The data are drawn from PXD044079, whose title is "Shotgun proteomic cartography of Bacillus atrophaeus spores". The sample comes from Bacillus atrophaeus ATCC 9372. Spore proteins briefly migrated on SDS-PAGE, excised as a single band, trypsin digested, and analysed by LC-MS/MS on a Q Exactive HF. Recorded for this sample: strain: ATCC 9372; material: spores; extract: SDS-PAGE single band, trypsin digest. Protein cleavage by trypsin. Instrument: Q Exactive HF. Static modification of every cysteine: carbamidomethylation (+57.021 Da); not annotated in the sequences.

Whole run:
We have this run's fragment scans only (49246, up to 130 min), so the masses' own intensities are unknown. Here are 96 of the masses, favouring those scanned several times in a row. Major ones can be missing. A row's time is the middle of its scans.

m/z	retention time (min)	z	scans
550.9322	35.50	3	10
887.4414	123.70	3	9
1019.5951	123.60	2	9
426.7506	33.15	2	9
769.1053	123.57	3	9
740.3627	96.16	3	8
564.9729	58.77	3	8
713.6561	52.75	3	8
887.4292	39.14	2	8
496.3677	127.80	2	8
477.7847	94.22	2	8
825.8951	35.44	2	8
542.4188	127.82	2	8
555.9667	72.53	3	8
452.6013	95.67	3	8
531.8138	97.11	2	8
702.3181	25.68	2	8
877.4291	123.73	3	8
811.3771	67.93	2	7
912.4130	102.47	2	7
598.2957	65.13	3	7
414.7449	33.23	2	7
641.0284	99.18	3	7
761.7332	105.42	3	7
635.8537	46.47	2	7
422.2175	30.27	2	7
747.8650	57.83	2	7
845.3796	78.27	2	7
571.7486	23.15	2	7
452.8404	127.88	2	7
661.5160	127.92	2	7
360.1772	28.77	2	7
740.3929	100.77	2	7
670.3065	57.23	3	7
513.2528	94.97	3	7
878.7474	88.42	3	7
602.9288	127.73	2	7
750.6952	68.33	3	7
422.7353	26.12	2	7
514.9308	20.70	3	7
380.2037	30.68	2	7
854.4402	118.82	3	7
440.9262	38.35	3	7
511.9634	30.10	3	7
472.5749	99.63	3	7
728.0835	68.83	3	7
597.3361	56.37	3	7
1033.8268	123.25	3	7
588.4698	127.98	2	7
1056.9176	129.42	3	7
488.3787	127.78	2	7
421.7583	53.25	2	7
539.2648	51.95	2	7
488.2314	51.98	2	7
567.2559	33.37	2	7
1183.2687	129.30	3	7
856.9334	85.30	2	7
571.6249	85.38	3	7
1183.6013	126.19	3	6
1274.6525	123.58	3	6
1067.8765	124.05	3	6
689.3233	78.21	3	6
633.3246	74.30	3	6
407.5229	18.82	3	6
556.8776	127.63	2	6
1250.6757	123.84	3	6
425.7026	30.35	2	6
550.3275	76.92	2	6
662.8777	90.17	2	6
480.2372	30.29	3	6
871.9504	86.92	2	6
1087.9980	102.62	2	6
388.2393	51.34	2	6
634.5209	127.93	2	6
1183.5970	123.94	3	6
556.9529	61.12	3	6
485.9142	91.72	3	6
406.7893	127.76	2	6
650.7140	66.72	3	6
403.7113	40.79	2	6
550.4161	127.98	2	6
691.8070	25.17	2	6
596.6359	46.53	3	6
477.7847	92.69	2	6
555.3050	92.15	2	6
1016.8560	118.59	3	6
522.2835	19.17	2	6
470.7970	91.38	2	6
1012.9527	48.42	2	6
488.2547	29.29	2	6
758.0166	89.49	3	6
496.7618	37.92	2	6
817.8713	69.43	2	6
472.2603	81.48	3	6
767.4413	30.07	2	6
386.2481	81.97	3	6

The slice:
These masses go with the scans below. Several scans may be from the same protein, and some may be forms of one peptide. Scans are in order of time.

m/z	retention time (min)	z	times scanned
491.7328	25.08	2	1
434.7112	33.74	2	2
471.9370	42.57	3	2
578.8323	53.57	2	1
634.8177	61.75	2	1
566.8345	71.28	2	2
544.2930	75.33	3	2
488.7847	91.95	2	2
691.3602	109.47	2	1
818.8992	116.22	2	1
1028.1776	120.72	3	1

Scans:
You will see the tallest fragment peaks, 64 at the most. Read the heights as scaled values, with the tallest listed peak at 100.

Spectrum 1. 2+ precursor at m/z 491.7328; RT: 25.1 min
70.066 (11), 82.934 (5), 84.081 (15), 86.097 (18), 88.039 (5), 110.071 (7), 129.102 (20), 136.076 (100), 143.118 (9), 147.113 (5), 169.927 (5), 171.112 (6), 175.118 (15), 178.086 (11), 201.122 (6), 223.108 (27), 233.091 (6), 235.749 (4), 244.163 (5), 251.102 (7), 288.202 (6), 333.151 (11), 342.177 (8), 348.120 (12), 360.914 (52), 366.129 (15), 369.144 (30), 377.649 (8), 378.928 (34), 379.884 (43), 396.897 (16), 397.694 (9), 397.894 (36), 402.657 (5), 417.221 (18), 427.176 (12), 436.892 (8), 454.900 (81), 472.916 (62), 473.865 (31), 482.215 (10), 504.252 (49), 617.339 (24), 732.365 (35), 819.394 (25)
Ions assigned: 175.118 (y1) | 417.221 (y4) | 504.252 (y5) | 617.339 (y6) | 732.365 (y7) | 819.394 (y8) | 251.102 (b2) | 366.129 (b3) | 233.091 (b2-H2O) | 348.120 (b3-H2O) | 223.108 (a2) | 86.097 (imm. L/I) | 88.039 (imm. D) | 136.076 (imm. Y)
Peptide call: YSDLSGGQR (prob. 0.99)

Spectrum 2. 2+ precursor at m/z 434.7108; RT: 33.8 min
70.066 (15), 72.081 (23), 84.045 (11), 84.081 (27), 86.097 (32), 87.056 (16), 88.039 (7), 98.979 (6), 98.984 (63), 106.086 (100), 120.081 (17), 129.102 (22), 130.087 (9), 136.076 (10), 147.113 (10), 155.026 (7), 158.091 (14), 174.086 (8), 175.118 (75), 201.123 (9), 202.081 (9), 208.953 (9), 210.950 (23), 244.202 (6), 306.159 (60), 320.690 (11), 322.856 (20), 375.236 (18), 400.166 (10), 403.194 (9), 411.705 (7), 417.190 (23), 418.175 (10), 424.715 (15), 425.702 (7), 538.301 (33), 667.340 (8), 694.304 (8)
Ions assigned: 175.118 (y1) | 375.236 (y3) | 538.301 (y4) | 667.340 (y5) | 202.081 (b2) | 694.304 (b6) | 158.091 (y1-NH3) | 87.056 (a1) | 174.086 (a2) | 425.702 (parent-H2O++) | 84.045 (imm. E-H2O) | 86.097 (imm. L/I) | 136.076 (imm. Y)
Peptide call: NSEYSLR (prob. 0.95)

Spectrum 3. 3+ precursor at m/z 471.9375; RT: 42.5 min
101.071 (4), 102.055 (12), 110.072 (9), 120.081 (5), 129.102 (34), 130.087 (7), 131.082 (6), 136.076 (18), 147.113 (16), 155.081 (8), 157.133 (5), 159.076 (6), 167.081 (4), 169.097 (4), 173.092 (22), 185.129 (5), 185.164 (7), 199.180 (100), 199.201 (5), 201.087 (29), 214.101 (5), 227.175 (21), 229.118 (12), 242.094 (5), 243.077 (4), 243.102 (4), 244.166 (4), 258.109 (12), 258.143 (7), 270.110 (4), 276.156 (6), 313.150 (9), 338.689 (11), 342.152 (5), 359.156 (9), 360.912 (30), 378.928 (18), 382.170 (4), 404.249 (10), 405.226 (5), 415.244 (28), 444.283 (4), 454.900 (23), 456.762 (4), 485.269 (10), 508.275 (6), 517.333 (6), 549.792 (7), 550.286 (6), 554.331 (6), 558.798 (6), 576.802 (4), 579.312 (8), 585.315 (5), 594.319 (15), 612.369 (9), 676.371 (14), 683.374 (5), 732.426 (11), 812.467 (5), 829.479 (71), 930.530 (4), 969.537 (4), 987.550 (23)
Ions assigned: 147.113 (y1) | 276.156 (y2) | 404.249 (y3) | 517.333 (y4) | 732.426 (y6) | 829.479 (y7) | 415.244 (y7++) | 930.530 (y8) | 987.550 (y9) | 558.798 (y10++) | 594.319 (y11++) | 227.175 (b2) | 129.102 (y1-H2O) | 130.087 (y1-NH3) | 258.143 (y2-H2O) | 456.762 (y8-H2O++) | 969.537 (y9-H2O) | 485.269 (y9-H2O++) | 549.792 (y10-H2O++) | 550.286 (y10-NH3++) | 199.180 (a2) | 131.082 (internal GT-CO) | 157.133 (internal IA-CO) | 159.076 (internal GT) | 173.092 (internal AE-CO) | 185.129 (internal IA) | 201.087 (internal AE) | 258.109 (internal AEG) | 313.150 (internal PSQ) | 359.156 (internal AEGT) | 554.331 (internal PSQLK) | 683.374 (internal PSQLKE) | 101.071 (imm. Q) | 102.055 (imm. E)
Peptide call: LIAEGTPSQLKEK (prob. 0.99)

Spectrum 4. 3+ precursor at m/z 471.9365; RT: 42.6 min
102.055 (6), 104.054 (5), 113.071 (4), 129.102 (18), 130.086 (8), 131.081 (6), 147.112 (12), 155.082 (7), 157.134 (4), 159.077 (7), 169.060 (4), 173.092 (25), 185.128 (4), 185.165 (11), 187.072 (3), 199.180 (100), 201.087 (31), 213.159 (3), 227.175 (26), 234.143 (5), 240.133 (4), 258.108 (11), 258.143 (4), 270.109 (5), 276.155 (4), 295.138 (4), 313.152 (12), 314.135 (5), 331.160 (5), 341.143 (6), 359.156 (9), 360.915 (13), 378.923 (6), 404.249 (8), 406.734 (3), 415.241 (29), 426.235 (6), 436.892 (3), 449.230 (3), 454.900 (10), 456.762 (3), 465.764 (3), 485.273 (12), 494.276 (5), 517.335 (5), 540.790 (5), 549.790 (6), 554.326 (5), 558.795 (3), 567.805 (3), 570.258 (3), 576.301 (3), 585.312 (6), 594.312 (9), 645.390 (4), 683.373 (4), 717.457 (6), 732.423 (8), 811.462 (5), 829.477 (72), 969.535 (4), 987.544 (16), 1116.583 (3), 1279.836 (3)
Same precursor as scan 3 and at about the same time. Shared peaks include scan 3's y3, y4, y6, y7, y7++, y9, y10++ and y11++.
Ions assigned: 147.112 (y1) | 276.155 (y2) | 404.249 (y3) | 517.335 (y4) | 645.390 (y5) | 732.423 (y6) | 829.477 (y7) | 415.241 (y7++) | 465.764 (y8++) | 987.544 (y9) | 494.276 (y9++) | 1116.583 (y10) | 558.795 (y10++) | 594.312 (y11++) | 227.175 (b2) | 129.102 (y1-H2O) | 130.086 (y1-NH3) | 258.143 (y2-H2O) | 811.462 (y7-H2O) | 456.762 (y8-H2O++) | 969.535 (y9-H2O) | 485.273 (y9-H2O++) | 549.790 (y10-H2O++) | 585.312 (y11-H2O++) | 199.180 (a2) | 131.081 (internal GT-CO) | 157.134 (internal IA-CO) | 159.077 (internal GT) | 169.060 (internal EG-H2O) | 173.092 (internal AE-CO) | 185.128 (internal IA) | 187.072 (internal EG) | 201.087 (internal AE) | 258.108 (internal AEG) | 295.138 (internal PSQ-H2O) | 313.152 (internal PSQ) | 359.156 (internal AEGT) | 426.235 (internal PSQL) | 554.326 (internal PSQLK) | 683.373 (internal PSQLKE) | 102.055 (imm. E)
Peptide call: LIAEGTPSQLKEK (prob. 0.99)

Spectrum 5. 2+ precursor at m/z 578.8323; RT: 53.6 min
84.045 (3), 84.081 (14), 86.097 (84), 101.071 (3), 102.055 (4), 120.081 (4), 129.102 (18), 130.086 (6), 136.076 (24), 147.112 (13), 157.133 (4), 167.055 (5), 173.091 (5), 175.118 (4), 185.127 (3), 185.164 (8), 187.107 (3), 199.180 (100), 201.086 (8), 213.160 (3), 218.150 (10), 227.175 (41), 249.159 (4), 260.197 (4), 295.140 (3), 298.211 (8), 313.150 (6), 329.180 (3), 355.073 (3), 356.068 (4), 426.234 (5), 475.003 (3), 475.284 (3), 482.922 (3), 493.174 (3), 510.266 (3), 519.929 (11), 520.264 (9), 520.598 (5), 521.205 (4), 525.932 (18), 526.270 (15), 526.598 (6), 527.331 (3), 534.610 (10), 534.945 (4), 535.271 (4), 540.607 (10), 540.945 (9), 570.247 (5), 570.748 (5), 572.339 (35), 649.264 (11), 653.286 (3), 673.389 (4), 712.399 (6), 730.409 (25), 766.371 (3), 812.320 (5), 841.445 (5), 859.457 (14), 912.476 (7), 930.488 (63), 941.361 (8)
Compared with scan 4, the neutral mass is about 257.14 Da lighter. Shared peaks include that scan's b2 and y1. Moved by the same mass: that scan's y4 to 260.197 (y2 here), y6 to 475.284 (y4 here), y7 to 572.339 (y5 here), y9 to 730.409 (y7 here), y10 to 859.457 (y8 here).
Ions assigned: 147.112 (y1) | 260.197 (y2) | 475.284 (y4) | 572.339 (y5) | 673.389 (y6) | 730.409 (y7) | 859.457 (y8) | 930.488 (y9) | 227.175 (b2) | 298.211 (b3) | 129.102 (y1-H2O) | 130.086 (y1-NH3) | 712.399 (y7-H2O) | 841.445 (y8-H2O) | 912.476 (y9-H2O) | 199.180 (a2) | 157.133 (internal IA-CO) | 173.091 (internal AE-CO) | 185.127 (internal IA) | 201.086 (internal AE) | 295.140 (internal PSQ-H2O) | 313.150 (internal PSQ) | 329.180 (internal SQL) | 426.234 (internal PSQL) | 84.045 (imm. E-H2O) | 84.081 (imm. K-NH3) | 86.097 (imm. L/I) | 101.071 (imm. Q) | 102.055 (imm. E)
Peptide call: LIAEGTPSQLK (prob. 0.99)

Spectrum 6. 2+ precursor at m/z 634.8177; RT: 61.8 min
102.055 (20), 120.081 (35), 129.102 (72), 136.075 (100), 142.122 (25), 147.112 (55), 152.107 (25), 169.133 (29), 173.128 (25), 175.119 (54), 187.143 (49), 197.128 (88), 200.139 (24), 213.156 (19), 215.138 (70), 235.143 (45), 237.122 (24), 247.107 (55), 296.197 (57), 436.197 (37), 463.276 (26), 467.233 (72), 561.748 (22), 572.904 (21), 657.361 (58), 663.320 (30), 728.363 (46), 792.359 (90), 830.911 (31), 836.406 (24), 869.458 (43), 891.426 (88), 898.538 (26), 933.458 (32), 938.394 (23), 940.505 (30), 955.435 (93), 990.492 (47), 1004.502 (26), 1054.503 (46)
Ions assigned: 175.119 (y1) | 436.197 (y3) | 663.320 (y5) | 792.359 (y6) | 955.435 (y7) | 1054.503 (y8) | 215.138 (b2) | 728.363 (y6-CH4SO) | 891.426 (y7-CH4SO) | 938.394 (y7-NH3) | 197.128 (b2-H2O) | 296.197 (b3-H2O) | 187.143 (a2) | 102.055 (imm. E) | 136.075 (imm. Y)
Peptide call: LTVYENIM[Oxidation]NR (prob. 0.99)

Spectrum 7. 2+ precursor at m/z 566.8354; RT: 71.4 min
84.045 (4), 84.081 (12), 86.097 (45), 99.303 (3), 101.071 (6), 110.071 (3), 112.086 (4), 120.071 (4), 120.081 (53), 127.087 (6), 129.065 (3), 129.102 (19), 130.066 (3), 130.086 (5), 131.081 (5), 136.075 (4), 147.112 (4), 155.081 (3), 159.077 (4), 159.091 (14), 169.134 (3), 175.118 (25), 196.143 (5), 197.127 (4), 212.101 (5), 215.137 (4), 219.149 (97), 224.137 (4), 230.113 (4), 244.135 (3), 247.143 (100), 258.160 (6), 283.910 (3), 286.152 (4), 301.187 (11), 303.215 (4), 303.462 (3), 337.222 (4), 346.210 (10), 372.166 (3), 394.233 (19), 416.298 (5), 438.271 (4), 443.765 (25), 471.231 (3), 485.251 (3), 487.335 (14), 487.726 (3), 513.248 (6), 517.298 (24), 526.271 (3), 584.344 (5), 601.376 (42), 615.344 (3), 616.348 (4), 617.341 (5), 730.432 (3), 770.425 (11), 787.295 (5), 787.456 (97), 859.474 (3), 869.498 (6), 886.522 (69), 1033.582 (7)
Ions assigned: 175.118 (y1) | 303.215 (y2) | 416.298 (y3) | 487.335 (y4) | 601.376 (y5) | 301.187 (y5++) | 787.456 (y6) | 394.233 (y6++) | 886.522 (y7) | 443.765 (y7++) | 1033.582 (y8) | 517.298 (y8++) | 247.143 (b2) | 346.210 (b3) | 584.344 (y5-NH3) | 770.425 (y6-NH3) | 869.498 (y7-NH3) | 219.149 (a2) | 258.160 (internal VW-CO) | 286.152 (internal VW) | 372.166 (internal WNA) | 471.231 (internal VWNA) | 485.251 (internal WNAI) | 84.081 (imm. K-NH3) | 86.097 (imm. L/I) | 112.086 (imm. R-NH3) | 120.081 (imm. F) | 159.091 (imm. W)
Peptide call: VFVWNAIKR (prob. 0.99)

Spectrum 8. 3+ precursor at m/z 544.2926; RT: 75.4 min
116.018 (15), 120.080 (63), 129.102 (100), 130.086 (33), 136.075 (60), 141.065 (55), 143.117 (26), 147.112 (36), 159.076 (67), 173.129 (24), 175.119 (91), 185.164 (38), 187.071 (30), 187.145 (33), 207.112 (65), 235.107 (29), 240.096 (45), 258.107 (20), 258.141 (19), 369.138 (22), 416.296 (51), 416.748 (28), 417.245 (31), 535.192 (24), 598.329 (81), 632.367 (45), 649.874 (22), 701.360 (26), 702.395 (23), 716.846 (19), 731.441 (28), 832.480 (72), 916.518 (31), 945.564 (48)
Ions assigned: 147.112 (y1) | 416.296 (y3) | 632.367 (y5) | 731.441 (y6) | 832.480 (y7) | 416.748 (y7++) | 945.564 (y8) | 187.071 (b2) | 129.102 (y1-H2O) | 130.086 (y1-NH3) | 649.874 (y11-NH3++) | 159.076 (a2)
Peptide call: GEEQEIITVTDLRK (prob. 0.99)

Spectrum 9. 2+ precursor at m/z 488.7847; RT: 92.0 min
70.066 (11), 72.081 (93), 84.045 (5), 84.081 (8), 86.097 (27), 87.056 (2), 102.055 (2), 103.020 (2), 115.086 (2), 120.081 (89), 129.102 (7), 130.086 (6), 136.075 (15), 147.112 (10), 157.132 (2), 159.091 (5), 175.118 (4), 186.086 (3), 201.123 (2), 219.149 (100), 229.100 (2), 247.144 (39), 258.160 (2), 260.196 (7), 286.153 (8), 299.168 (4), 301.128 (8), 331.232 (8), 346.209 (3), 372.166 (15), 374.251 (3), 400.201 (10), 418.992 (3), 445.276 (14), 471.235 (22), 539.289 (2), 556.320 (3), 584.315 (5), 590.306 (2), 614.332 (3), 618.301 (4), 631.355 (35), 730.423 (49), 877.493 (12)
Relative to scan 7, the neutral mass is about 156.10 Da lighter. Shared peaks include scan 7's b2 and b3. Moved by the same mass: scan 7's y2 to 147.112 (y1 here), y3 to 260.196 (y2 here), y4 to 331.232 (y3 here), y5 to 445.276 (y4 here), y6 to 631.355 (y5 here).
Ions assigned: 147.112 (y1) | 260.196 (y2) | 331.232 (y3) | 445.276 (y4) | 631.355 (y5) | 730.423 (y6) | 877.493 (y7) | 247.144 (b2) | 346.209 (b3) | 129.102 (y1-H2O) | 130.086 (y1-NH3) | 614.332 (y5-NH3) | 219.149 (a2) | 186.086 (internal NA) | 258.160 (internal VW-CO) | 286.153 (internal VW) | 301.128 (internal WN) | 372.166 (internal WNA) | 471.235 (internal VWNA) | 72.081 (imm. V) | 84.081 (imm. K-NH3) | 86.097 (imm. L/I) | 87.056 (imm. N) | 120.081 (imm. F) | 159.091 (imm. W)
Peptide call: VFVWNAIK (prob. 0.99)

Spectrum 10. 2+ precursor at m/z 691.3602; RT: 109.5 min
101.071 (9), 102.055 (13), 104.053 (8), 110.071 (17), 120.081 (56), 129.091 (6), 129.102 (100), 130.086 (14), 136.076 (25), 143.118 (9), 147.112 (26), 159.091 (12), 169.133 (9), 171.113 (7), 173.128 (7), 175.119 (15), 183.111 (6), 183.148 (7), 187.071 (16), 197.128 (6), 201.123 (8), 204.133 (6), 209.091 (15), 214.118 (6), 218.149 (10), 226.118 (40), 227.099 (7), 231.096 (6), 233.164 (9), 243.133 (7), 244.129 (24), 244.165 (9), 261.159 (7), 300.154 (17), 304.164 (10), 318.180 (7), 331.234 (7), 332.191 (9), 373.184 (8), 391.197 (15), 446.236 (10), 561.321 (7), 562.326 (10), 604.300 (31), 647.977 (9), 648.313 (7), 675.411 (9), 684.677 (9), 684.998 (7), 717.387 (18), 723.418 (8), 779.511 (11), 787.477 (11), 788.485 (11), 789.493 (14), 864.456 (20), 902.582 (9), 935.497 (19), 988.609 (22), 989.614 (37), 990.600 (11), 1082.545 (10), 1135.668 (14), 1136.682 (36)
Ions assigned: 147.112 (y1) | 204.133 (y2) | 332.191 (y4) | 446.236 (y5) | 604.300 (y7) | 717.387 (y8) | 864.456 (y9) | 935.497 (y10) | 1082.545 (y11) | 187.071 (b2) | 300.154 (b3) | 129.102 (y1-H2O) | 130.086 (y1-NH3) | 318.180 (internal FLG) | 102.055 (imm. E) | 120.081 (imm. F)
Peptide call: GELFAFLGTNGAGK (prob. 0.99)

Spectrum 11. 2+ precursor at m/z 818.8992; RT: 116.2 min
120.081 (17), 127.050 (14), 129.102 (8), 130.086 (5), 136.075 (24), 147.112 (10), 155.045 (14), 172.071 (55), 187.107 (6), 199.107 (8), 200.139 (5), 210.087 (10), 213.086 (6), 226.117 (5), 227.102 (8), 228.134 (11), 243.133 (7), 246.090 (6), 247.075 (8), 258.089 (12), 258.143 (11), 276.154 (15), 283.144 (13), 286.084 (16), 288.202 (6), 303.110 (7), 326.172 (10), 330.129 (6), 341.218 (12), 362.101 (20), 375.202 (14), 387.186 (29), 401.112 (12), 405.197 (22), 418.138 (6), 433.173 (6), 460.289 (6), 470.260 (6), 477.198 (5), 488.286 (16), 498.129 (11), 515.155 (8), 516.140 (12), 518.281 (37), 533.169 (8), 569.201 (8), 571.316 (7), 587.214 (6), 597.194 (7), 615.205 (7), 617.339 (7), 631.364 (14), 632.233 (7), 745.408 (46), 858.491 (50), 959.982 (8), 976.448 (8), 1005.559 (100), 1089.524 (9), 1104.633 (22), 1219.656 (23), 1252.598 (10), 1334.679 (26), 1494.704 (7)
Ions assigned: 147.112 (y1) | 276.154 (y2) | 405.197 (y3) | 518.281 (y4) | 631.364 (y5) | 745.408 (y6) | 858.491 (y7) | 1005.559 (y8) | 1104.633 (y9) | 1219.656 (y10) | 1334.679 (y11) | 172.071 (b2) | 303.110 (b3) | 418.138 (b4) | 533.169 (b5) | 632.233 (b6) | 129.102 (y1-H2O) | 130.086 (y1-NH3) | 258.143 (y2-H2O) | 387.186 (y3-H2O) | 155.045 (b2-NH3) | 286.084 (b3-NH3) | 401.112 (b4-NH3) | 515.155 (b5-H2O) | 516.140 (b5-NH3) | 615.205 (b6-NH3) | 200.139 (internal IN-CO) | 228.134 (internal IN) | 243.133 (internal IE) | 246.090 (internal NM) | 247.075 (internal MD) | 330.129 (internal DDV) | 341.218 (internal INI) | 362.101 (internal MDD) | 375.202 (internal FIN) | 470.260 (internal NIIE) | 477.198 (internal DDVF) | 488.286 (internal FINI) | 120.081 (imm. F)
Peptide call: GNMDDVFINIIEEK (prob. 0.99)

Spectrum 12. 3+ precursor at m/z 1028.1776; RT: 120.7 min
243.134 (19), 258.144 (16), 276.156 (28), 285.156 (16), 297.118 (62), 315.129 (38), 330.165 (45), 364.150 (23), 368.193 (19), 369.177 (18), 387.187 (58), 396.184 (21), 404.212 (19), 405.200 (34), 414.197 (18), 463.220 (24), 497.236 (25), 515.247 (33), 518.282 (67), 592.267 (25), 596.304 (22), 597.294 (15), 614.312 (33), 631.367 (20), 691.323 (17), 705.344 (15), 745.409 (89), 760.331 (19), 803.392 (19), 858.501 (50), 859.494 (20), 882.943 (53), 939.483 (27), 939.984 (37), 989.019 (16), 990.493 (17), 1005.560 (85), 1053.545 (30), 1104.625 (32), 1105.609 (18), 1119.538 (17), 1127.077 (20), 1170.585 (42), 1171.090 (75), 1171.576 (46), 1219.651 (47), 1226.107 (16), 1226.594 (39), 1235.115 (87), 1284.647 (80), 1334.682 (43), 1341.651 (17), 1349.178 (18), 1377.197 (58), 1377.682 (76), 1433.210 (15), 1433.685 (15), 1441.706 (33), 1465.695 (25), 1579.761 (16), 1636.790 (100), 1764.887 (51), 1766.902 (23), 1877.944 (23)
Compared with scan 11, this peptide measures about 1445.73 Da heavier. The peaks in common include that scan's y4, y5, y6, y7, y8, y9, y10 and y11.
Ions assigned: 276.156 (y2) | 405.200 (y3) | 518.282 (y4) | 631.367 (y5) | 745.409 (y6) | 858.501 (y7) | 1005.560 (y8) | 1104.625 (y9) | 1219.651 (y10) | 1334.682 (y11) | 1579.761 (y13) | 1636.790 (y14) | 1764.887 (y15) | 882.943 (y15++) | 1877.944 (y16) | 939.483 (y16++) | 989.019 (y17++) | 1053.545 (y18++) | 1127.077 (y19++) | 1170.585 (y20++) | 1235.115 (y21++) | 1284.647 (y22++) | 1377.197 (y24++) | 1441.706 (y25++) | 330.165 (b3) | 387.187 (b4) | 515.247 (b5) | 614.312 (b6) | 1226.594 (b22++) | 258.144 (y2-H2O) | 1226.107 (y21-H2O++) | 1433.210 (y25-NH3++) | 369.177 (b4-H2O) | 497.236 (b5-H2O) | 596.304 (b6-H2O) | 597.294 (b6-NH3) | 243.134 (internal LE) | 285.156 (internal GQV) | 297.118 (internal EGQ-H2O) | 315.129 (internal EGQ) | 364.150 (internal ESF) | 414.197 (internal EGQV) | 463.220 (internal VESF) | 939.984 (y16++ isotope) | 1171.090 (y20++ isotope)
Peptide call: SLEGQVESFEVIKGNMDDVFINIIEEK (prob. 0.99)

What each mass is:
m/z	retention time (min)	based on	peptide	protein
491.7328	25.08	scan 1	YSDLSGGQR	Nod factor export ATP-binding protein I (A0ABM5LTR4)
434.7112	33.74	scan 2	NSEYSLR	Nod factor export ATP-binding protein I (A0ABM5LTR4)
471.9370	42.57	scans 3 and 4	LIAEGTPSQLKEK	Nod factor export ATP-binding protein I (A0ABM5LTR4)
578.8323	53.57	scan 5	LIAEGTPSQLK	Nod factor export ATP-binding protein I (A0ABM5LTR4)
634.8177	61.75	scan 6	LTVYENIM[Oxidation]NR	Nod factor export ATP-binding protein I (A0ABM5LTR4)
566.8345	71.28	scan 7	VFVWNAIKR	Nod factor export ATP-binding protein I (A0ABM5LTR4)
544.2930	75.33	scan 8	GEEQEIITVTDLRK	Nod factor export ATP-binding protein I (A0ABM5LTR4)
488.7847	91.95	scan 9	VFVWNAIK	Nod factor export ATP-binding protein I (A0ABM5LTR4)
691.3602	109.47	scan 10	GELFAFLGTNGAGK	Nod factor export ATP-binding protein I (A0ABM5LTR4)
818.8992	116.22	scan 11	GNMDDVFINIIEEK	Nod factor export ATP-binding protein I (A0ABM5LTR4)
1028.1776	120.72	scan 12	SLEGQVESFEVIKGNMDDVFINIIEEK	Nod factor export ATP-binding protein I (A0ABM5LTR4)

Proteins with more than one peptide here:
- Scans 1, 2, 3, 4, 5, 6, 7, 8, 9, 10, 11 and 12: 11 peptides of Nod factor export ATP-binding protein I (BATR1942_00940, A0ABM5LTR4). These scans cover residues 2-15, 33-46, 97-106, 138-146, 177-185, 218-230, 261-267 and 280-306 of its 318 residues.